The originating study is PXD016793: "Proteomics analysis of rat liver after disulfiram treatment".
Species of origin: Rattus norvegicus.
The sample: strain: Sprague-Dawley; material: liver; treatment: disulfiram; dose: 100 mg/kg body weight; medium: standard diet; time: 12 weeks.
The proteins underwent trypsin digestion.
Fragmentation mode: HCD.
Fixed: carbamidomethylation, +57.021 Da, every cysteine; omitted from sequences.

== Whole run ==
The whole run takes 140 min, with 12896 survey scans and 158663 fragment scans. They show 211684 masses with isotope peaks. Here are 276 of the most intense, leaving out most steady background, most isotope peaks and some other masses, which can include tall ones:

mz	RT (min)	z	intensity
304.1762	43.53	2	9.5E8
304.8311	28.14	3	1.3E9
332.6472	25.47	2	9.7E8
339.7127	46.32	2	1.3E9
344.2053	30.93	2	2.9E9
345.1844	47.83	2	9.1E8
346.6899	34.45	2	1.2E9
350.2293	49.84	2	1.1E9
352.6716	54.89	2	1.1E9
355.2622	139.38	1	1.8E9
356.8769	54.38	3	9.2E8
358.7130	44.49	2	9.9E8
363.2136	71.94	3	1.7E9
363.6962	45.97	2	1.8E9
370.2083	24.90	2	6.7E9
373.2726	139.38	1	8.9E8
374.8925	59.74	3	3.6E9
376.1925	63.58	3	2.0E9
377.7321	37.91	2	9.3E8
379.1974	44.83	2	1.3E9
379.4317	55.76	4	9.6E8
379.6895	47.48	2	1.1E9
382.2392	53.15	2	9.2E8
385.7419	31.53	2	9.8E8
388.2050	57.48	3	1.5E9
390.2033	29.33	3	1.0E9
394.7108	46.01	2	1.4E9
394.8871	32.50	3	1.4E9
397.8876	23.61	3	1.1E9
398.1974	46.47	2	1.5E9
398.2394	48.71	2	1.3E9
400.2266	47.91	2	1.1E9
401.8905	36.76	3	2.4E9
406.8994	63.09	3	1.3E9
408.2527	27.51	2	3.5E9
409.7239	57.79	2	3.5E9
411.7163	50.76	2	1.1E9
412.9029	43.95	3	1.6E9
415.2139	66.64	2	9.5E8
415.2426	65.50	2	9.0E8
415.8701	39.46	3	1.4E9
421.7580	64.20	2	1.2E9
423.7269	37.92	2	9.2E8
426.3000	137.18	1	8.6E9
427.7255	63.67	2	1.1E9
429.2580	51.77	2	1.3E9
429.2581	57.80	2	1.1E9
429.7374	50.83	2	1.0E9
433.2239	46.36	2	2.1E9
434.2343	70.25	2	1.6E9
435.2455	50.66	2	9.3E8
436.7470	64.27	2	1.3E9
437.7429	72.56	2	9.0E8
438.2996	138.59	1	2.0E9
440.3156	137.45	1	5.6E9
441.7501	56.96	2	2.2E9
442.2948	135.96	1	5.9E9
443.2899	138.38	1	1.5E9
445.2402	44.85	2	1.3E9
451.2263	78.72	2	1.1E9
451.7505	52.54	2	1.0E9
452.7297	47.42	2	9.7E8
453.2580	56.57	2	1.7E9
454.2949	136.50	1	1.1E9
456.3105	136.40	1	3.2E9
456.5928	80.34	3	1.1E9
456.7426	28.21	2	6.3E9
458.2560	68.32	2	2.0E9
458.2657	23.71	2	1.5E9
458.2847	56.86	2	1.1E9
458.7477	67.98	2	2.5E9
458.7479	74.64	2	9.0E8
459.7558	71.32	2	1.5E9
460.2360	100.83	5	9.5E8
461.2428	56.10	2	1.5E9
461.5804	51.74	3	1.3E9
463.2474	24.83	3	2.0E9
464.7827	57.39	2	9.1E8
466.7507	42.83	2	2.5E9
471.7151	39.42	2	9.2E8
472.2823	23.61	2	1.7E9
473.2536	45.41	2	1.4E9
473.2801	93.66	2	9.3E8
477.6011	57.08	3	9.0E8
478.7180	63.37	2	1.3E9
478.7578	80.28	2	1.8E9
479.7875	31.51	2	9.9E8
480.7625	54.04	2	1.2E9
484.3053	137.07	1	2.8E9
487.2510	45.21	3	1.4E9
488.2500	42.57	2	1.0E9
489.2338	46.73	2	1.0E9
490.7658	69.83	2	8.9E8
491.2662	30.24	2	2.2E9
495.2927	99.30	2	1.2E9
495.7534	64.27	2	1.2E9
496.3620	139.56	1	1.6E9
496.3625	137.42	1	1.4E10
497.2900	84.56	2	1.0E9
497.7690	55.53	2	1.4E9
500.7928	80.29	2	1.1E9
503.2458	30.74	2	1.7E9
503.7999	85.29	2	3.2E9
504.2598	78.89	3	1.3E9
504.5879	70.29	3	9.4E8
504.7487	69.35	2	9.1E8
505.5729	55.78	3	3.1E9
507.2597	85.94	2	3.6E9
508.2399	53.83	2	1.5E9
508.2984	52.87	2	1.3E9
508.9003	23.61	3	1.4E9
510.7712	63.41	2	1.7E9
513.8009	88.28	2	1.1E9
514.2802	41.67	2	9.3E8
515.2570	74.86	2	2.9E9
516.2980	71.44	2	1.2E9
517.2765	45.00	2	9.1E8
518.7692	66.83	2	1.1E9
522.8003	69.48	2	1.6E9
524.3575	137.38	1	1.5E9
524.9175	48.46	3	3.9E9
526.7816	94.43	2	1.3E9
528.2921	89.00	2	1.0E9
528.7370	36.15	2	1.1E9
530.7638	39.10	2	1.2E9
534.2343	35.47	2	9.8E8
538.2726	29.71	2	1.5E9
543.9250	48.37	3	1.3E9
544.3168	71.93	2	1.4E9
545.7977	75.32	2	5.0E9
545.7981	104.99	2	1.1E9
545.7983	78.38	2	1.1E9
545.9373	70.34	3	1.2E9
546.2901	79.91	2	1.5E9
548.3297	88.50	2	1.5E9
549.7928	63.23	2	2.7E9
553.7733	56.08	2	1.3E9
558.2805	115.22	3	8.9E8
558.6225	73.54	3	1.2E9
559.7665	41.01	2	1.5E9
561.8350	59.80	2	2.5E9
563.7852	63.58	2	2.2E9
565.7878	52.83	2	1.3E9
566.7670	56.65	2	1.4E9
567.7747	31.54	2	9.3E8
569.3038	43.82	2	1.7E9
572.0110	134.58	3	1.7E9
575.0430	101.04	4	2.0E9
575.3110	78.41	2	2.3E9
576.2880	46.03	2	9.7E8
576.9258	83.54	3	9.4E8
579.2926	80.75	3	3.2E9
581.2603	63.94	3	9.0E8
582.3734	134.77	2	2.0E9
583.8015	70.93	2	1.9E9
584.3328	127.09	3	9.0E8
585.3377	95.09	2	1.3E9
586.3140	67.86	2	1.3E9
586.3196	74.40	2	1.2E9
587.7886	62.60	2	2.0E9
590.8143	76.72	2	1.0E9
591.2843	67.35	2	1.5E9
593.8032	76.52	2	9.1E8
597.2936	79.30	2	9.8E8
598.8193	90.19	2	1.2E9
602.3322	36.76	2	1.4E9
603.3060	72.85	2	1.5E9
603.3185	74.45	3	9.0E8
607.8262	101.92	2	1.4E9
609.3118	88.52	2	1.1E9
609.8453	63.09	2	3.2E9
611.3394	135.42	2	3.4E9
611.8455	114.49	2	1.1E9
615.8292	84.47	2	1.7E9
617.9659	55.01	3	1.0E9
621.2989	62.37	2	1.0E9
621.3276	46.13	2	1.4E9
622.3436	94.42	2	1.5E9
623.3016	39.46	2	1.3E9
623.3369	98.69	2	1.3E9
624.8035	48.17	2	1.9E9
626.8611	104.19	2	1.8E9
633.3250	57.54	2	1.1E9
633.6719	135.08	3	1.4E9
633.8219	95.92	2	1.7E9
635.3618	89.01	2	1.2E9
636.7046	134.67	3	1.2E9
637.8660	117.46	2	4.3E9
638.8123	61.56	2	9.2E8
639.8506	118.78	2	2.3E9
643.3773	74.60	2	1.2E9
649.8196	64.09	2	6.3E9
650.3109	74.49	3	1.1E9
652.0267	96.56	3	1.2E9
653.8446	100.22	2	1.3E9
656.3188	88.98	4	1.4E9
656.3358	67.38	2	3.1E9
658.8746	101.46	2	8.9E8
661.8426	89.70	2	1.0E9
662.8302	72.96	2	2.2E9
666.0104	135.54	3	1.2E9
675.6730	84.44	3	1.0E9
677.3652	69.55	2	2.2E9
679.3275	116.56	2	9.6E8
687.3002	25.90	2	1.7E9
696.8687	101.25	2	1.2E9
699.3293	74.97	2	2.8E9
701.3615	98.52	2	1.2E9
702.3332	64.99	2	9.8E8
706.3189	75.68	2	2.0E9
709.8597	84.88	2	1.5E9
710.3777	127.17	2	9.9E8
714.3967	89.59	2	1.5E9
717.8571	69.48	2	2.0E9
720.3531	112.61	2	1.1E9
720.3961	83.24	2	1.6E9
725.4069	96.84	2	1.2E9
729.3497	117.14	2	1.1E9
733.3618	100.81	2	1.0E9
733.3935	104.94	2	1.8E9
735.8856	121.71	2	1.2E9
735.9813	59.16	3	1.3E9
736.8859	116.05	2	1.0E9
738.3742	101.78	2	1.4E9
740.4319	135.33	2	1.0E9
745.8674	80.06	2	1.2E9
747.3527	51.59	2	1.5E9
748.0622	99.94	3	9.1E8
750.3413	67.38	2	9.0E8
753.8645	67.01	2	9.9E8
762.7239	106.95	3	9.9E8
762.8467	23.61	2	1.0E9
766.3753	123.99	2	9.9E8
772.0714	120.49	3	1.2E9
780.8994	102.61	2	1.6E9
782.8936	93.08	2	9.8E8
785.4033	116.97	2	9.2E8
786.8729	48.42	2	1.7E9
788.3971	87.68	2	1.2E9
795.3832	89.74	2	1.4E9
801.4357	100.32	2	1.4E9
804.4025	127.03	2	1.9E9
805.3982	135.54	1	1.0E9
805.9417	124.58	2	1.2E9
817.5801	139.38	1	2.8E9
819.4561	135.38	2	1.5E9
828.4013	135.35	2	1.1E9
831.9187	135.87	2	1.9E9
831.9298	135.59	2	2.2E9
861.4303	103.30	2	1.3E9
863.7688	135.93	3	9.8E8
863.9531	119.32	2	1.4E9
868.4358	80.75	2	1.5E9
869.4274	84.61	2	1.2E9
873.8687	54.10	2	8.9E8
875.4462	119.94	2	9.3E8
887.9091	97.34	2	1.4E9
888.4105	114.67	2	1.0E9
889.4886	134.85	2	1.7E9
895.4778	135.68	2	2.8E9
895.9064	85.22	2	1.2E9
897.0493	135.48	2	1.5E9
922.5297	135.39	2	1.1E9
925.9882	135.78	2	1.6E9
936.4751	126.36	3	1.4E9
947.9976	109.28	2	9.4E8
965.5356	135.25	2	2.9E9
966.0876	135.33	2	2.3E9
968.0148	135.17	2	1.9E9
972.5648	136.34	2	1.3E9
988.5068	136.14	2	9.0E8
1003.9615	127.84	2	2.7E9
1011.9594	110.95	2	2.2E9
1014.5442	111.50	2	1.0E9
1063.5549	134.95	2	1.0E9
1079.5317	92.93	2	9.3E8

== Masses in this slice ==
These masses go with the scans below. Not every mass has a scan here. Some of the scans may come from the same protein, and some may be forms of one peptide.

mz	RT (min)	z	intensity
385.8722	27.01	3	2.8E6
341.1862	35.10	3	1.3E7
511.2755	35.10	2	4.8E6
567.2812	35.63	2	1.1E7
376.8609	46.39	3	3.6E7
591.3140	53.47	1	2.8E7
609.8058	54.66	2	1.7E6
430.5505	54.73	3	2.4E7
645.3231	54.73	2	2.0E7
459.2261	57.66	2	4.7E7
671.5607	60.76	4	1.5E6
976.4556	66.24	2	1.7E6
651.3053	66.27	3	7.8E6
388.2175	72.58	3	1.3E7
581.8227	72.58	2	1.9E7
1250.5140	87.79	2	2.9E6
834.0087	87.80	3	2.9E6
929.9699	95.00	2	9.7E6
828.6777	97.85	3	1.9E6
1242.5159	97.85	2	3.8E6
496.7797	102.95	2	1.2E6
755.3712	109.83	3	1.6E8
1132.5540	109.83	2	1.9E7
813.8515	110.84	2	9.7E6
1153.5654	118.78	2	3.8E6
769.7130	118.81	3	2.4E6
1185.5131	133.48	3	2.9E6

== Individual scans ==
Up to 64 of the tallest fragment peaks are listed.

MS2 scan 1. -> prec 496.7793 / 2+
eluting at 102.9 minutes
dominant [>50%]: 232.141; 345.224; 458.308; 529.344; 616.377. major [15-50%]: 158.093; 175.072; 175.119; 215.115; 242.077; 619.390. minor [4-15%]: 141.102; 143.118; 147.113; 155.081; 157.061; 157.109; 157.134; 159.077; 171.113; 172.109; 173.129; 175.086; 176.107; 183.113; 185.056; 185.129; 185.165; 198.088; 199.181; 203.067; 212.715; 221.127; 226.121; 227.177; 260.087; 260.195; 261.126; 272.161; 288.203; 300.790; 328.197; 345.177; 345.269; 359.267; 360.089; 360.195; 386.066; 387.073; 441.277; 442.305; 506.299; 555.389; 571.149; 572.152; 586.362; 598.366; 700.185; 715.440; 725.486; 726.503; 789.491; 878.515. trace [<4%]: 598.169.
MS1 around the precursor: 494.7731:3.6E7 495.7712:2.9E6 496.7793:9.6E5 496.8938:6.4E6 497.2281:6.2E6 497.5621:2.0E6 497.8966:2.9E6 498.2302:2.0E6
Rank 1: DSGILM[Oxidation]VLK selected as M+1, probability 0.99
Source protein: C-x(9)-C motif containing 1 (Cmc1, D3ZTN2)
Peak assignments:
  147.113 y1
  260.195 y2
  359.267 y3
  506.299 y4
  619.390 y5
  789.491 y7
  203.067 b2
  260.087 b3
  442.305 y4-CH4SO
  555.389 y5-CH4SO
  715.440 y6-NH3
  185.056 b2-H2O
  242.077 b3-H2O
  175.072 a2

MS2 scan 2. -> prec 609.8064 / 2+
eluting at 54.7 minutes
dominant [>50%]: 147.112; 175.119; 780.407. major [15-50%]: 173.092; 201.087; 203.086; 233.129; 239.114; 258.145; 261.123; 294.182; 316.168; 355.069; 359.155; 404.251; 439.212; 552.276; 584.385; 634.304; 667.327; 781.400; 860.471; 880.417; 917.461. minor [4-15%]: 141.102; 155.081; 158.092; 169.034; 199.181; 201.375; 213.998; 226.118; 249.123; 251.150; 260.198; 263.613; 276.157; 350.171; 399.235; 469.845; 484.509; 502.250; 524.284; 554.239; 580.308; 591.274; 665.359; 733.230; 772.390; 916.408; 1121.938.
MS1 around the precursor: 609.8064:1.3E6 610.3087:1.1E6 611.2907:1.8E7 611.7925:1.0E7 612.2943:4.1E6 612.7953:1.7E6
Rank 1: AETHLIDYEK, probability 0.99
Source protein: Ectonucleoside triphosphate diphosphohydrolase 5 (Entpd5, Q6P6S9)
Peak assignments:
  147.112 y1
  276.157 y2
  439.212 y3
  554.239 y4
  667.327 y5
  780.407 y6
  917.461 y7
  201.087 b2
  552.276 b5
  665.359 b6
  258.145 y2-H2O
  173.092 a2
  524.284 a5

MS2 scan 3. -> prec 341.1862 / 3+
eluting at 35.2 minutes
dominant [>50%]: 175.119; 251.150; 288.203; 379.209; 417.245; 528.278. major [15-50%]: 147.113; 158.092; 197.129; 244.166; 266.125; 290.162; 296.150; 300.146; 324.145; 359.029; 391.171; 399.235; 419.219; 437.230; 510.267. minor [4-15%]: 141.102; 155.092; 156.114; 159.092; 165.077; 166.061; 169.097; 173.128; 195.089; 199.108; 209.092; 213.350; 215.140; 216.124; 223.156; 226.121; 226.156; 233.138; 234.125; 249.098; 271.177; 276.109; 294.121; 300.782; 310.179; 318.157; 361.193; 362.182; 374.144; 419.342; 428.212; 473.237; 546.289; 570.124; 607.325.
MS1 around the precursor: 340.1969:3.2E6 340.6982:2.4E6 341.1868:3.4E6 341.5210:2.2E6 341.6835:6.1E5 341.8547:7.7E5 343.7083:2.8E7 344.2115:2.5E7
Rank 1: LHQPEEIR, probability 0.99
Source protein: Ectonucleoside triphosphate diphosphohydrolase 5 (Entpd5, Q6P6S9)
Peak assignments:
  175.119 y1
  288.203 y2
  417.245 y3
  546.289 y4
  251.150 b2
  379.209 b3
  158.092 y1-NH3
  271.177 y2-NH3
  399.235 y3-H2O
  528.278 y4-H2O
  233.138 b2-H2O
  362.182 b3-NH3
  223.156 a2
  226.121 int. QP
  266.125 int. HQ

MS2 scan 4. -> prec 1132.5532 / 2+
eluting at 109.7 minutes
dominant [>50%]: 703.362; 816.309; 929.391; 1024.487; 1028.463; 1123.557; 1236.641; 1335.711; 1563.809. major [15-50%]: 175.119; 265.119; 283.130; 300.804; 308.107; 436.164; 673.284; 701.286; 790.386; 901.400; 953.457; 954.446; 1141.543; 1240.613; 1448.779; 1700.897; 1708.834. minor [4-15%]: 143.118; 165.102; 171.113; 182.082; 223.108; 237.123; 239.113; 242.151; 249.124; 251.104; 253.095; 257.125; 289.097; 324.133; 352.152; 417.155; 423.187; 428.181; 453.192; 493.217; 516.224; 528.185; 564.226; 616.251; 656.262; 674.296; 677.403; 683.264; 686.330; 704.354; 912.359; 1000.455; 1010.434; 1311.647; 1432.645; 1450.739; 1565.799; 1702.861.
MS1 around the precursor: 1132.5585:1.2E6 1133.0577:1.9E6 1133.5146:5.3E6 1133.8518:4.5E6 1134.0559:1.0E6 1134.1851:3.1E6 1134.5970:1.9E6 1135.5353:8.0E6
Rank 1: FCQQHDIVIVAYSPLGTCR, probability 0.99
Source protein: RCG27878 (Akr1d1, A6IEQ7)
Peak assignments:
  175.119 y1
  493.217 y4
  703.362 y6
  790.386 y7
  953.457 y8
  1024.487 y9
  1123.557 y10
  1236.641 y11
  1335.711 y12
  1448.779 y13
  1563.809 y14
  1700.897 y15
  308.107 b2
  436.164 b3
  564.226 b4
  701.286 b5
  816.309 b6
  929.391 b7
  1028.463 b8
  1141.543 b9
  1240.613 b10
  1311.647 b11
  686.330 y6-NH3
  683.264 b5-H2O
  912.359 b7-NH3
  1010.434 b8-H2O
  673.284 a5
  901.400 a7
  143.118 int. VA-CO
  171.113 int. VA
  223.108 int. YS-CO
  251.104 int. YS
  253.095 int. HD
  257.125 int. QQ
  289.097 int. CQ
  417.155 int. CQQ

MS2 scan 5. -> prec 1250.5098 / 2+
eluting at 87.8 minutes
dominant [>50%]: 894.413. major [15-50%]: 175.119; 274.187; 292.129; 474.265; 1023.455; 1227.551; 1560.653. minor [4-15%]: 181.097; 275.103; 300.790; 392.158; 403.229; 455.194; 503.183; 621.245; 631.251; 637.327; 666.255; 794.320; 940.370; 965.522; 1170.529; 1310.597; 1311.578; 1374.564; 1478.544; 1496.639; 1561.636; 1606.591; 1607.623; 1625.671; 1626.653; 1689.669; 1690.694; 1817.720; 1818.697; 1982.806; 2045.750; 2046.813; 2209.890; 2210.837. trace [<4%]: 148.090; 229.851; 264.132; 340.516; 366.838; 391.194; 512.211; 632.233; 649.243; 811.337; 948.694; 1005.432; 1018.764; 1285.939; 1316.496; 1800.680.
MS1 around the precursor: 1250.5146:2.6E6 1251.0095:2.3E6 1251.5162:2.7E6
Rank 1: YQYGGNQEGEM[Oxidation]GFEPCYAEVR, probability 0.99
Source protein: Ectonucleoside triphosphate diphosphohydrolase 5 (Entpd5, Q6P6S9)
Peak assignments:
  175.119 y1
  274.187 y2
  403.229 y3
  474.265 y4
  637.327 y5
  894.413 y7
  1023.455 y8
  1170.529 y9
  1227.551 y10
  1374.564 y11
  1560.653 y13
  1689.669 y14
  1817.720 y15
  292.129 b2
  455.194 b3
  512.211 b4
  811.337 b7
  940.370 b8
  1606.591 b14
  1005.432 y8-H2O
  1496.639 y13-CH4SO
  275.103 b2-NH3
  666.255 b6-NH3
  794.320 b7-NH3
  264.132 a2
  392.158 int. YGGN

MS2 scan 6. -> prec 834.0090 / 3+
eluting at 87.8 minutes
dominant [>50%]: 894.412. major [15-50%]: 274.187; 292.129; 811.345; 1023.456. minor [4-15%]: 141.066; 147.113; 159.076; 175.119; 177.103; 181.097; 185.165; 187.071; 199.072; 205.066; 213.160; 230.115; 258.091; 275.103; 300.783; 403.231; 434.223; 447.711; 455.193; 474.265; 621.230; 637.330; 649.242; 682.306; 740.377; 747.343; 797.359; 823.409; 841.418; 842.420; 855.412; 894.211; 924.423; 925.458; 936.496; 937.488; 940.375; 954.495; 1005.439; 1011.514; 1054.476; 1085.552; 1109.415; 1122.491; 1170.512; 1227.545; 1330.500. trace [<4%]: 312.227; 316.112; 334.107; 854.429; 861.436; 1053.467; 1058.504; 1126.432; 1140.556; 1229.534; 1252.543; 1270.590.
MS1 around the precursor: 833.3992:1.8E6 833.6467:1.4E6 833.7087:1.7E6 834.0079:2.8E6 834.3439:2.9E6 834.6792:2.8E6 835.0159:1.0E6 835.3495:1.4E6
The same neutral mass as scan 5, at another charge and at about the same time. Recurring here: that scan's y2, y3, y4, y5, y7, y8, y9 and y10.
Rank 1: YQYGGNQEGEM[Oxidation]GFEPCYAEVR, probability 0.99
Source protein: Ectonucleoside triphosphate diphosphohydrolase 5 (Entpd5, Q6P6S9)
Peak assignments:
  175.119 y1
  274.187 y2
  403.231 y3
  474.265 y4
  637.330 y5
  797.359 y6
  894.412 y7
  447.711 y7^2+
  1023.456 y8
  1170.512 y9
  1227.545 y10
  292.129 b2
  455.193 b3
  811.345 b7
  940.375 b8
  1126.432 b10
  1330.500 b12
  1005.439 y8-H2O
  275.103 b2-NH3
  1109.415 b10-NH3
  159.076 int. EG-CO
  187.071 int. EG
  205.066 int. M[Oxidation]G
  258.091 int. PC
  316.112 int. EGE
  334.107 int. GEM[Oxidation]
  621.230 int. PCYAE

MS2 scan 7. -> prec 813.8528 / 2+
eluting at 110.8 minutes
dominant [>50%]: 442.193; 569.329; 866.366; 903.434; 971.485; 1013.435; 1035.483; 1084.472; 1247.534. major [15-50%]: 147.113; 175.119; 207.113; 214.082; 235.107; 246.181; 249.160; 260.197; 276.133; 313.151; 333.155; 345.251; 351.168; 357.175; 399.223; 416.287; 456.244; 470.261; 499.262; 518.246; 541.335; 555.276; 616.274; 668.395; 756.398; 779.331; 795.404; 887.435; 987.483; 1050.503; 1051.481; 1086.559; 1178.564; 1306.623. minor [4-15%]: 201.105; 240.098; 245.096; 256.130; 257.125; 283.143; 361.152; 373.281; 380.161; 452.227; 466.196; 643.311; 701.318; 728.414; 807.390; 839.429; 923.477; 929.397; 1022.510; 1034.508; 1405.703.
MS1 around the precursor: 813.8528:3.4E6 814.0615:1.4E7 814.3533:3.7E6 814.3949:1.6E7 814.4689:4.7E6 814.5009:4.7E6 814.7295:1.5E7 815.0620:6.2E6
Rank 1: GSSFYAFSYYYDR selected as M+1, probability 0.99
Source protein: Ectonucleoside triphosphate diphosphohydrolase 5 (Entpd5, Q6P6S9)
Peak assignments:
  175.119 y1
  616.274 y4
  779.331 y5
  866.366 y6
  1013.435 y7
  1084.472 y8
  1247.534 y9
  214.082 b3-H2O
  361.152 b4-H2O

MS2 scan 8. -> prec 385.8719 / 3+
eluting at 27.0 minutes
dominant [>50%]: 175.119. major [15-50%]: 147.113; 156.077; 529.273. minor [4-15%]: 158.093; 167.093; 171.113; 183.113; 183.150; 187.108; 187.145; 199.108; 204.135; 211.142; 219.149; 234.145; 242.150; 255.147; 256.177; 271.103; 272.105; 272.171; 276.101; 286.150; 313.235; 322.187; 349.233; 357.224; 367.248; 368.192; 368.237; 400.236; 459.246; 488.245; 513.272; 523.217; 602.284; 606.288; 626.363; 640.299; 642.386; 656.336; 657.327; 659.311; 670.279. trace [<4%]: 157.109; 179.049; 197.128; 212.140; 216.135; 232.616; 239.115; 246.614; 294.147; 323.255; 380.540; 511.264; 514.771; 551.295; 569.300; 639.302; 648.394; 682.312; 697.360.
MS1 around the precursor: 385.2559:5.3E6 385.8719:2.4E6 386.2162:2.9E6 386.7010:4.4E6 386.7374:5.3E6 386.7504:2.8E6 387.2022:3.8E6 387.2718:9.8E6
Rank 1: RVEPSQHFR, probability 0.99
Source protein: Lamina-associated polypeptide 2, isoform beta (Tmpo, Q62733)
Peak assignments:
  175.119 y1
  322.187 y2
  459.246 y3
  256.177 b2
  569.300 b5
  697.360 b6
  157.109 y1-H2O
  158.093 y1-NH3
  368.192 b3-NH3
  551.295 b5-H2O
  357.224 a3

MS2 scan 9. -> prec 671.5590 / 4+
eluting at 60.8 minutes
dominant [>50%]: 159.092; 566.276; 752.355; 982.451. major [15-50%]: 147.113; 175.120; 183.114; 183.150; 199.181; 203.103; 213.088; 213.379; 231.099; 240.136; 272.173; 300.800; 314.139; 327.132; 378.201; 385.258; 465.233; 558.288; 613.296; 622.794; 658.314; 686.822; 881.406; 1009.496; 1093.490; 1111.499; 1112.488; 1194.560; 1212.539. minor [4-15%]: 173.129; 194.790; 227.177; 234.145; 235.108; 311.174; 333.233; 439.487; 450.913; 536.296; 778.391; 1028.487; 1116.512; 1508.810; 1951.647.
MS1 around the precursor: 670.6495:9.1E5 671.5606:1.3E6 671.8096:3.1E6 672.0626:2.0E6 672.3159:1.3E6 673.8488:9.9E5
Rank 1: RIEHNQSYSEAGVTETEWTSGSSK, probability 0.99
Source protein: Lamina-associated polypeptide 2, isoform beta (Tmpo, Q62733)
Peak assignments:
  147.113 y1
  234.145 y2
  378.201 y4
  465.233 y5
  566.276 y6
  752.355 y7
  881.406 y8
  982.451 y9
  1111.499 y10
  1212.539 y11
  536.296 b4
  778.391 b6
  1028.487 b8
  622.794 b10^2+
  658.314 b11^2+
  686.822 b12^2+
  1093.490 y10-H2O
  203.103 int. TE-CO
  213.088 int. TE-H2O
  231.099 int. TE
  159.092 imm. W

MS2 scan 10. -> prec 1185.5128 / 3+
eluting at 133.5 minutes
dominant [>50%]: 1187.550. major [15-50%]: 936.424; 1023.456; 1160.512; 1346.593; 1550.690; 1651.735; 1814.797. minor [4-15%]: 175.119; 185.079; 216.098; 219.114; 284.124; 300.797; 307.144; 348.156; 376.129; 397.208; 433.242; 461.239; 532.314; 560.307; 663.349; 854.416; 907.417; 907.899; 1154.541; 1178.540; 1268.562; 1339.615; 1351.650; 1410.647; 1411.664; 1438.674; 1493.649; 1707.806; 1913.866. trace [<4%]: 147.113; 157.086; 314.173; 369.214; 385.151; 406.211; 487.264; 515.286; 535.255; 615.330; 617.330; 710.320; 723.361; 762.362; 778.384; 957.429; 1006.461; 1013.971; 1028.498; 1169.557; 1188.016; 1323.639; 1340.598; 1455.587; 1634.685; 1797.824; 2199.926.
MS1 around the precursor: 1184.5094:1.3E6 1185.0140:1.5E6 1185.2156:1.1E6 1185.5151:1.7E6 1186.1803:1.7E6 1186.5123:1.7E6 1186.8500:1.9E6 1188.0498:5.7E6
Rank 1: not identified

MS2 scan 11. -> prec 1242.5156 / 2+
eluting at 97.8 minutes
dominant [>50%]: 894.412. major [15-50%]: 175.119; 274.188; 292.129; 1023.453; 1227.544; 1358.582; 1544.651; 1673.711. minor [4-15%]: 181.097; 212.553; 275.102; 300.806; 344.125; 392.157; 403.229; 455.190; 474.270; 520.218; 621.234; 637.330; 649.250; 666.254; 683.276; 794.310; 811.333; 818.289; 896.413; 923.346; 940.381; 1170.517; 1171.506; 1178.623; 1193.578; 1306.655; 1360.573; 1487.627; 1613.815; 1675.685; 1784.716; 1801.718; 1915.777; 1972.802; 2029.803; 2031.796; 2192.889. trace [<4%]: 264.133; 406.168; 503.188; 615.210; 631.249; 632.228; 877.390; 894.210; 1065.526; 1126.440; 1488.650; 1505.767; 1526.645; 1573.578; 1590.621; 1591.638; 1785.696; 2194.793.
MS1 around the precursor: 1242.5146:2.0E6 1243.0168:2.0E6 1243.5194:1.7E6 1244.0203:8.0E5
Relative to scan 5, this peptide measures about 15.99 Da lighter. Shared peaks include scan 5's y2, y3, y4, y5, y7, y8, y9 and y10. Moved by the same mass: that scan's b14 to 1590.621, y11 to 1358.582, y13 to 1544.651, y14 to 1673.711, y15 to 1801.718.
Rank 1: YQYGGNQEGEMGFEPCYAEVR, probability 0.99
Source protein: Ectonucleoside triphosphate diphosphohydrolase 5 (Entpd5, Q6P6S9)
Peak assignments:
  175.119 y1
  274.188 y2
  403.229 y3
  474.270 y4
  637.330 y5
  894.412 y7
  1023.453 y8
  1170.517 y9
  1227.544 y10
  1358.582 y11
  1487.627 y12
  1544.651 y13
  1673.711 y14
  1801.718 y15
  1915.777 y16
  1972.802 y17
  2029.803 y18
  2192.889 y19
  292.129 b2
  455.190 b3
  683.276 b6
  811.333 b7
  940.381 b8
  1126.440 b10
  1590.621 b14
  877.390 y7-NH3
  1526.645 y13-H2O
  1784.716 y15-NH3
  275.102 b2-NH3
  666.254 b6-NH3
  794.310 b7-NH3
  923.346 b8-NH3
  1573.578 b14-NH3
  264.133 a2
  392.157 int. YGGN
  406.168 int. QYGG
  621.234 int. PCYAE
Another precursor seems to contribute: LGIQTDDKGHILVDEFQNTNVK, 2+, precursor 1242.64. Ions: b10 1065.526, y10 1193.578, y11 1306.655, y14 1613.815

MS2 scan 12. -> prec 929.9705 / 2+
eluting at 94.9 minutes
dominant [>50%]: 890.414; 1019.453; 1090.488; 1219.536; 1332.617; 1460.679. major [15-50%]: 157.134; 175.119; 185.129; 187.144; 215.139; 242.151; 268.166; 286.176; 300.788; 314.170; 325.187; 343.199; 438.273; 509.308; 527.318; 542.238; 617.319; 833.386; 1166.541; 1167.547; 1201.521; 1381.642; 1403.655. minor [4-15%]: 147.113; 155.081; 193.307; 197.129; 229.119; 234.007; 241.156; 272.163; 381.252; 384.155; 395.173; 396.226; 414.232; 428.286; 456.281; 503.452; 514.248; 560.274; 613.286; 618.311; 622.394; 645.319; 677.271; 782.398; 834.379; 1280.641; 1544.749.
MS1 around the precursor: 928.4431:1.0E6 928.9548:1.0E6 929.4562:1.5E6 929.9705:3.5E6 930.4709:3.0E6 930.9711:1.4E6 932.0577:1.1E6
Rank 1: LATLGALEAEGTDGHTFR, probability 0.99
Source protein: Ectonucleoside triphosphate diphosphohydrolase 5 (Entpd5, Q6P6S9)
Peak assignments:
  175.119 y1
  617.319 y5
  833.386 y7
  890.414 y8
  1019.453 y9
  1090.488 y10
  1219.536 y11
  1332.617 y12
  1403.655 y13
  1460.679 y14
  185.129 b2
  286.176 b3
  456.281 b5
  527.318 b6
  1201.521 y11-H2O
  268.166 b3-H2O
  381.252 b4-H2O
  438.273 b5-H2O
  509.308 b6-H2O
  622.394 b7-H2O
  157.134 a2
  428.286 a5
  187.144 int. TL-CO
  197.129 int. TL-H2O
  215.139 int. TL
  242.151 int. LGA
  314.170 int. ALE
  343.199 int. ATLG

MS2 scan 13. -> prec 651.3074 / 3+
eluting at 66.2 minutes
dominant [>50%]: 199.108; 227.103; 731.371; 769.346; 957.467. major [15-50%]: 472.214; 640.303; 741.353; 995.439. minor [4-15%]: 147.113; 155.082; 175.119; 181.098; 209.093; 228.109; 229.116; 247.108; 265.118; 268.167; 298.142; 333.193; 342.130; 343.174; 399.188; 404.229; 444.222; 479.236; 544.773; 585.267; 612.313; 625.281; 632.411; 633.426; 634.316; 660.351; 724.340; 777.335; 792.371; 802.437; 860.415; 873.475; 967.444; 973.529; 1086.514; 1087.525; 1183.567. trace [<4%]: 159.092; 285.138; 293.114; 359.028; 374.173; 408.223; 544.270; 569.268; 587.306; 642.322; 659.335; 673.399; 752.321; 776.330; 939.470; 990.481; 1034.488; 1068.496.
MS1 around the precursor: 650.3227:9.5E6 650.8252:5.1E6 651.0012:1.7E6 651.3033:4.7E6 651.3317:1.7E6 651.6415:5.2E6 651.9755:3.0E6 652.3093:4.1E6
Rank 1: RGEEPAEPEPEPTEAWK, probability 0.99
Source protein: Protein 4.1 (Epb41, A6ISR5)
Peak assignments:
  147.113 y1
  333.193 y2
  404.229 y3
  634.316 y5
  731.371 y6
  860.415 y7
  957.467 y8
  479.236 y8^2+
  1086.514 y9
  1183.567 y10
  343.174 b3
  472.214 b4
  569.268 b5
  285.138 b5^2+
  640.303 b6
  769.346 b7
  995.439 b9
  1068.496 y9-H2O
  752.321 b7-NH3
  444.222 a4
  612.313 a6
  741.353 a7
  967.444 a9
  181.098 int. PT-H2O
  199.108 int. PT
  209.093 int. EP-H2O
  227.103 int. EP
  298.142 int. EPA
  399.188 int. PTEA
  585.267 int. PTEAW
  625.281 int. PEPTEA
  159.092 imm. W

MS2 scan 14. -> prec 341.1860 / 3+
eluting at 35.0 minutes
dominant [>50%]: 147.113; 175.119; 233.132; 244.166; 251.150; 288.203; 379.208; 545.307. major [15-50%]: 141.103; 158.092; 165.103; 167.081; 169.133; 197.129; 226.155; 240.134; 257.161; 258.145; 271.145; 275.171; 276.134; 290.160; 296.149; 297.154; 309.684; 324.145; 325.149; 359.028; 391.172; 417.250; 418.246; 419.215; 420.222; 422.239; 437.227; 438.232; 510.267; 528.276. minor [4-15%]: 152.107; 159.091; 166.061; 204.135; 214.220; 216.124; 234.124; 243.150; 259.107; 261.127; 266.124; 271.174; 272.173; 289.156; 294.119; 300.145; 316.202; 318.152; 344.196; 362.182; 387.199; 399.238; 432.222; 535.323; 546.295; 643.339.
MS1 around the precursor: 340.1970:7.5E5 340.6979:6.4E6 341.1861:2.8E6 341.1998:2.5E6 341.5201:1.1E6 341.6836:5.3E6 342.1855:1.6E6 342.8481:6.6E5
The same precursor as scan 3 and at about the same time. Recurring here: scan 3's b2, b3, y1, y2, y3 and y4.
Rank 1: LHQPEEIR, probability 0.99
Source protein: Ectonucleoside triphosphate diphosphohydrolase 5 (Entpd5, Q6P6S9)
Peak assignments:
  175.119 y1
  288.203 y2
  417.250 y3
  546.295 y4
  643.339 y5
  251.150 b2
  379.208 b3
  158.092 y1-NH3
  271.174 y2-NH3
  399.238 y3-H2O
  528.276 y4-H2O
  362.182 b3-NH3

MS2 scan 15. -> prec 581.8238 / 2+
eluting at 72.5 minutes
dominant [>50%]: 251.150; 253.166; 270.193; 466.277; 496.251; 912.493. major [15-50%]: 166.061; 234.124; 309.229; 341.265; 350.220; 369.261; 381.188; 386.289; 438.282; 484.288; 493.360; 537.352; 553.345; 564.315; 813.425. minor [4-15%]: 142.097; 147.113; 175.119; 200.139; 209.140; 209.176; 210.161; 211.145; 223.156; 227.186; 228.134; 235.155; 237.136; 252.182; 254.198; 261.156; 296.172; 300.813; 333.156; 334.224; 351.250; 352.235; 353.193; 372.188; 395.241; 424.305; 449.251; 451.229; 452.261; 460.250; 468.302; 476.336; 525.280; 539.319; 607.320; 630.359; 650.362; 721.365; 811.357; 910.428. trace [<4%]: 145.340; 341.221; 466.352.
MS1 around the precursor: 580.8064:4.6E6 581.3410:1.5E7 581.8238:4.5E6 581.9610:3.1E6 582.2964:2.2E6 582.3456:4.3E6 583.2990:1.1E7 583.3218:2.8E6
Rank 1: IHVYTFVQR, probability 0.99
Source protein: Ectonucleoside triphosphate diphosphohydrolase 5 (Entpd5, Q6P6S9)
Peak assignments:
  175.119 y1
  650.362 y5
  813.425 y6
  912.493 y7
  525.280 y8^2+
  251.150 b2
  350.220 b3
  223.156 a2

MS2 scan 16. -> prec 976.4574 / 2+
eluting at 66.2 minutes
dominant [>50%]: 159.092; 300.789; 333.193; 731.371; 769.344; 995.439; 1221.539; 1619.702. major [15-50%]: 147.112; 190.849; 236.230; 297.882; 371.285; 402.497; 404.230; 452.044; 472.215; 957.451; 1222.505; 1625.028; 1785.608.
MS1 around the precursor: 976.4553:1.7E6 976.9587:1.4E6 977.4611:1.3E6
The same neutral mass as scan 13, in a different charge state and at about the same time. Shared peaks include that scan's b4, b7, b9, y1, y2, y3, y6 and y8.
Rank 1: RGEEPAEPEPEPTEAWK, probability 0.90
Source protein: Protein 4.1 (Epb41, A6ISR5)
Peak assignments:
  147.112 y1
  333.193 y2
  404.230 y3
  731.371 y6
  957.451 y8
  472.215 b4
  769.344 b7
  995.439 b9
  1221.539 b11
  1619.702 b15
  159.092 imm. W

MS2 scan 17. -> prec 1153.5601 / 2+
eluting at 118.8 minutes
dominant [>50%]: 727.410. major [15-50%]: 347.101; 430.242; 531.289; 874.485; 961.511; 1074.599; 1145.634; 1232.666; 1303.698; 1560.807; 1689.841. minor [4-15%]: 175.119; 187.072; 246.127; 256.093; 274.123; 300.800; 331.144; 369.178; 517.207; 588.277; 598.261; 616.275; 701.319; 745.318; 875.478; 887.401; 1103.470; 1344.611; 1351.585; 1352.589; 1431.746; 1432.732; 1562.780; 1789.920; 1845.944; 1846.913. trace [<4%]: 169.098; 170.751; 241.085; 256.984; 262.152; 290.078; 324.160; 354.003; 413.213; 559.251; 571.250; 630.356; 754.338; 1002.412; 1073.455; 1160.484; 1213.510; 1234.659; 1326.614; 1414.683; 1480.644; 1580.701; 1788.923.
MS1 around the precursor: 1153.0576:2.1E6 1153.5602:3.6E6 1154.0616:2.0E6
Rank 1: GECLGVEEQASALSFPVTPASR selected as M+1, probability 0.99
Source protein: Protein 4.1 (Epb41, A6ISR5)
Peak assignments:
  175.119 y1
  262.152 y2
  430.242 y4
  531.289 y5
  630.356 y6
  727.410 y7
  874.485 y8
  961.511 y9
  1074.599 y10
  1145.634 y11
  1232.666 y12
  1303.698 y13
  1431.746 y14
  1560.807 y15
  1689.841 y16
  1788.923 y17
  1845.944 y18
  187.072 b2
  347.101 b3
  517.207 b5
  616.275 b6
  745.318 b7
  1002.412 b9
  1073.455 b10
  1160.484 b11
  1344.611 b13
  413.213 y4-NH3
  598.261 b6-H2O
  1213.510 b12-H2O
  1326.614 b13-H2O
  588.277 a6
  169.098 int. PA
  246.127 int. CL-CO
  274.123 int. CL
  290.078 int. EC
  331.144 int. CLG
  1789.920 y17 isotope

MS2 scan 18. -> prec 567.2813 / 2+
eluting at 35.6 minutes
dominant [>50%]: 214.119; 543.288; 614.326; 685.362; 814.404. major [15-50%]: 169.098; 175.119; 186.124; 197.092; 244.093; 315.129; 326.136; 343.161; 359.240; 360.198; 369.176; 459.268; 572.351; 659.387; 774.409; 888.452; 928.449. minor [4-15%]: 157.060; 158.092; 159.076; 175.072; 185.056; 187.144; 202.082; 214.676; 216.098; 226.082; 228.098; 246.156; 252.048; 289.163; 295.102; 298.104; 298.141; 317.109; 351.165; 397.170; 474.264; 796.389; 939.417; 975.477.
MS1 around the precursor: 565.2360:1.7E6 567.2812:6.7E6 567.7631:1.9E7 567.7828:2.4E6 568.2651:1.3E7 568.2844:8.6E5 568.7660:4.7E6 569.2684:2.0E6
Rank 1: ASSNDSLVANR, probability 0.99
Source protein: Lamina-associated polypeptide 2, isoform beta (Tmpo, Q62733)
Peak assignments:
  175.119 y1
  289.163 y2
  360.198 y3
  459.268 y4
  572.351 y5
  659.387 y6
  774.409 y7
  888.452 y8
  975.477 y9
  159.076 b2
  158.092 y1-NH3
  228.098 b3-H2O
  317.109 int. SND

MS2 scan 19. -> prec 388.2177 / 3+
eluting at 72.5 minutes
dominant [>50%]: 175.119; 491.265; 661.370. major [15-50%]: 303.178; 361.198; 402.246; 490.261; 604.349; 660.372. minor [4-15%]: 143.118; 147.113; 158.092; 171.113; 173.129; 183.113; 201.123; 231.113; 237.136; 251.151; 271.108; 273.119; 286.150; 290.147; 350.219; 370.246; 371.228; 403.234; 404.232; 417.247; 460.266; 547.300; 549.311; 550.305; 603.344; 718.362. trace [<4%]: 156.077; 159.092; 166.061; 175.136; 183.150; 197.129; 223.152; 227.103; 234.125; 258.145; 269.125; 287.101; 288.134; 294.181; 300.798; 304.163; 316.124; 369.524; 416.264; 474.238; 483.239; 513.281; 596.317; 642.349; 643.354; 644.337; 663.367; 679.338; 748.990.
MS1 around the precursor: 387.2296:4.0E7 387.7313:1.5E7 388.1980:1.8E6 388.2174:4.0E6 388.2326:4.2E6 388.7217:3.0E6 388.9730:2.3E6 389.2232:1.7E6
The same neutral mass as scan 15, at another charge and at about the same time. Shared peaks include that scan's b2, b3 and y1.
Rank 1: IHVYTFVQR, probability 0.99
Source protein: Ectonucleoside triphosphate diphosphohydrolase 5 (Entpd5, Q6P6S9)
Peak assignments:
  175.119 y1
  303.178 y2
  402.246 y3
  549.311 y4
  251.151 b2
  350.219 b3
  513.281 b4
  158.092 y1-NH3
  286.150 y2-NH3
  596.317 b5-H2O
  223.152 a2

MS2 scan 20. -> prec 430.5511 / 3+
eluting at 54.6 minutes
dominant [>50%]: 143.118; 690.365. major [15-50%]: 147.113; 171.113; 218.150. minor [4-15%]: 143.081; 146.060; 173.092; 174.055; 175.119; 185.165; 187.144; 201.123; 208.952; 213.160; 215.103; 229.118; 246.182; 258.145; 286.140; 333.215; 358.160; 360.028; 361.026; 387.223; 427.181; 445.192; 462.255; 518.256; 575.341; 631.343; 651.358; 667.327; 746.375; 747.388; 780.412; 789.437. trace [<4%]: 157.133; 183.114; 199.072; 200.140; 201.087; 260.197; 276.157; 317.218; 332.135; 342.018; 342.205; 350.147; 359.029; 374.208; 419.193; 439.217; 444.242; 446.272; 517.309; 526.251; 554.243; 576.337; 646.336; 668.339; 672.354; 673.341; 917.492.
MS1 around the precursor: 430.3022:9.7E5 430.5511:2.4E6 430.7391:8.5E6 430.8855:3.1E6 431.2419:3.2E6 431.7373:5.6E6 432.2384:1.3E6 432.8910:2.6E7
Relative to scan 2, the neutral mass is about 71.03 Da heavier. Shared peaks include scan 2's y1, y2, y3, y4, y5 and y6.
Rank 1: AAETHLIDYEK, probability 0.90
Source protein: Ectonucleoside triphosphate diphosphohydrolase 5 (Entpd5, Q6P6S9)
Peak assignments:
  147.113 y1
  276.157 y2
  439.217 y3
  554.243 y4
  667.327 y5
  780.412 y6
  143.081 b2
  258.145 y2-H2O
Another precursor seems to contribute: AVDLESVK, 2+, precursor 430.74. Ions: b2 171.113, y2 246.182, b3 286.140, y3 333.215, y4 462.255, y5 575.341, y6 690.365, y7 789.437

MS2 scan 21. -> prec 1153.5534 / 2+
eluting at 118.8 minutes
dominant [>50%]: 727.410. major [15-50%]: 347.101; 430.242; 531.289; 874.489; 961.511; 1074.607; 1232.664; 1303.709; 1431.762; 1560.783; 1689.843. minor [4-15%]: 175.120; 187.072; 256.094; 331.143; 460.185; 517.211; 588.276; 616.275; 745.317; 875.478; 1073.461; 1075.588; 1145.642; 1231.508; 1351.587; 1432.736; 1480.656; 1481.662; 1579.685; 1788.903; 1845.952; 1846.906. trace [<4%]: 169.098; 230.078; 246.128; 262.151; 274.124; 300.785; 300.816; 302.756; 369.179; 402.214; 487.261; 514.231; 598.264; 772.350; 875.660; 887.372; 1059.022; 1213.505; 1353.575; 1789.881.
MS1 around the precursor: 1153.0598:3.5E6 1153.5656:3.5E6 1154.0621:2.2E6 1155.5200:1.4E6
Rank 1: GECLGVEEQASALSFPVTPASR selected as M+1, probability 0.90
Source protein: Protein 4.1 (Epb41, A6ISR5)
Peak assignments:
  175.120 y1
  262.151 y2
  430.242 y4
  531.289 y5
  727.410 y7
  874.489 y8
  961.511 y9
  1074.607 y10
  1145.642 y11
  1232.664 y12
  1303.709 y13
  1431.762 y14
  1560.783 y15
  1689.843 y16
  1788.903 y17
  1845.952 y18
  187.072 b2
  347.101 b3
  460.185 b4
  517.211 b5
  616.275 b6
  745.317 b7
  1073.461 b10
  1231.508 b12
  598.264 b6-H2O
  1213.505 b12-H2O
  169.098 int. PA
  246.128 int. CL-CO
  274.124 int. CL
  331.143 int. CLG

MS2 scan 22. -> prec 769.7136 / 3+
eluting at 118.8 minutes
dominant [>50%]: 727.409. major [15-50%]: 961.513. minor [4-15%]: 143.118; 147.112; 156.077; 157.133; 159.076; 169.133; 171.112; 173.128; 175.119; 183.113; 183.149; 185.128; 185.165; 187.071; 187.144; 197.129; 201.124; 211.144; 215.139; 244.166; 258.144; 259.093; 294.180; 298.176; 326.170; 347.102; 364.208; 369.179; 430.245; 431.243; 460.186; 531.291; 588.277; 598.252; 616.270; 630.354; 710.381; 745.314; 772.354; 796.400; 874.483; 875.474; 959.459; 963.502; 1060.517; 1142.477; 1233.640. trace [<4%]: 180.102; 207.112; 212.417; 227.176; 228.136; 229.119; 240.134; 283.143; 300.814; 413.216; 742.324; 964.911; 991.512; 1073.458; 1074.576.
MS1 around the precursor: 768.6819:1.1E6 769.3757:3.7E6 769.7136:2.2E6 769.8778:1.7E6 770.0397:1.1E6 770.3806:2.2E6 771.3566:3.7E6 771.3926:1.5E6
Rank 1: GECLGVEEQASALSFPVTPASR selected as M+2, probability 0.99
Source protein: Protein 4.1 (Epb41, A6ISR5)
Peak assignments:
  175.119 y1
  430.245 y4
  531.291 y5
  630.354 y6
  727.409 y7
  364.208 y7^2+
  874.483 y8
  961.513 y9
  1074.576 y10
  187.071 b2
  347.102 b3
  460.186 b4
  616.270 b6
  745.314 b7
  1073.458 b10
  413.216 y4-NH3
  207.112 y4-NH3^2+
  710.381 y7-NH3
  1142.477 b11-H2O
  159.076 a2
  588.277 a6
  143.118 int. LG-CO
  157.133 int. AL-CO
  169.133 int. PV-CO
  171.112 int. LG
  173.128 int. LS-CO
  183.113 int. LS-H2O
  185.128 int. AL
  197.129 int. PV
  201.124 int. LS
  229.119 int. VE
  259.093 int. EE
  298.176 int. PVT

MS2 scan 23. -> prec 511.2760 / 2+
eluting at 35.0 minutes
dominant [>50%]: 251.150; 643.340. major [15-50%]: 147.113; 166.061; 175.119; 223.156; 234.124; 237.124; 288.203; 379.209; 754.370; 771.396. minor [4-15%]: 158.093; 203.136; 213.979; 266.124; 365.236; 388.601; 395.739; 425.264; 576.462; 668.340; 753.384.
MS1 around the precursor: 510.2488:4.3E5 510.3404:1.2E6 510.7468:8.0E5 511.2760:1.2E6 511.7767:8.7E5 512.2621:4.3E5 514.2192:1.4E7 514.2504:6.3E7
Same neutral mass as scan 3, at another charge and at about the same time. Shared peaks include that scan's b2, b3, y1 and y2.
Rank 1: LHQPEEIR, probability 0.98
Source protein: Ectonucleoside triphosphate diphosphohydrolase 5 (Entpd5, Q6P6S9)
Peak assignments:
  175.119 y1
  288.203 y2
  643.340 y5
  771.396 y6
  251.150 b2
  379.209 b3
  158.093 y1-NH3
  753.384 y6-H2O
  754.370 y6-NH3
  223.156 a2
  266.124 int. HQ

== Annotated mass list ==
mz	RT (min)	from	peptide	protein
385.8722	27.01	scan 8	RVEPSQHFR	Tmpo
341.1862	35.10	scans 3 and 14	LHQPEEIR	Entpd5
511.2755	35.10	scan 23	LHQPEEIR	Entpd5
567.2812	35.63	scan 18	ASSNDSLVANR	Tmpo
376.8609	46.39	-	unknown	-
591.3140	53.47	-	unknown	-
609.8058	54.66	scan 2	AETHLIDYEK	Entpd5
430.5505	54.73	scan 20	AAETHLIDYEK	Entpd5
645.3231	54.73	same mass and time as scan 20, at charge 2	AAETHLIDYEK	Entpd5
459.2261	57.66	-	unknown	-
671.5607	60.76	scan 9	RIEHNQSYSEAGVTETEWTSGSSK	Tmpo
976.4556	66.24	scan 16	RGEEPAEPEPEPTEAWK	Epb41
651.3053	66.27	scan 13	RGEEPAEPEPEPTEAWK	Epb41
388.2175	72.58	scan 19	IHVYTFVQR	Entpd5
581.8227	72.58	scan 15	IHVYTFVQR	Entpd5
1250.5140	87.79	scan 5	YQYGGNQEGEM[Oxidation]GFEPCYAEVR	Entpd5
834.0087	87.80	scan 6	YQYGGNQEGEM[Oxidation]GFEPCYAEVR	Entpd5
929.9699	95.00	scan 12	LATLGALEAEGTDGHTFR	Entpd5
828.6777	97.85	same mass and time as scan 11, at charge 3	YQYGGNQEGEMGFEPCYAEVR	Entpd5
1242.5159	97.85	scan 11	YQYGGNQEGEMGFEPCYAEVR	Entpd5
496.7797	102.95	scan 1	DSGILM[Oxidation]VLK selected as M+1	Cmc1
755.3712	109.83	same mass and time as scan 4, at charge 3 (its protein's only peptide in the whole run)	FCQQHDIVIVAYSPLGTCR	Akr1d1 (rests on one peptide)
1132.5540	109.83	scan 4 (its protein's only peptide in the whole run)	FCQQHDIVIVAYSPLGTCR	Akr1d1 (rests on one peptide)
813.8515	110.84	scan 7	GSSFYAFSYYYDR selected as M+1	Entpd5
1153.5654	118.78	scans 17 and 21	GECLGVEEQASALSFPVTPASR selected as M+1	Epb41
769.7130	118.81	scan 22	GECLGVEEQASALSFPVTPASR selected as M+2	Epb41
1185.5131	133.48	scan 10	unknown	-

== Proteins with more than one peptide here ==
- Scans 2, 3, 5, 6, 7, 11, 12, 14, 15, 19, 20 and 23: 7 peptides of Ectonucleoside triphosphate diphosphohydrolase 5 (Entpd5, Q6P6S9). These scans cover residues 61-69, 251-268, 287-307 and 314-345 of its 427 residues.
- Scans 8, 9 and 18: 3 peptides of Lamina-associated polypeptide 2, isoform beta (Tmpo, Q62733). These scans cover residues 215-238, 260-268 and 286-296 of its 452 residues.
- Scans 13, 16, 17, 21 and 22: 2 peptides of Protein 4.1 (Epb41, A6ISR5). These scans cover residues 610-626 and 825-846 of its 1028 residues.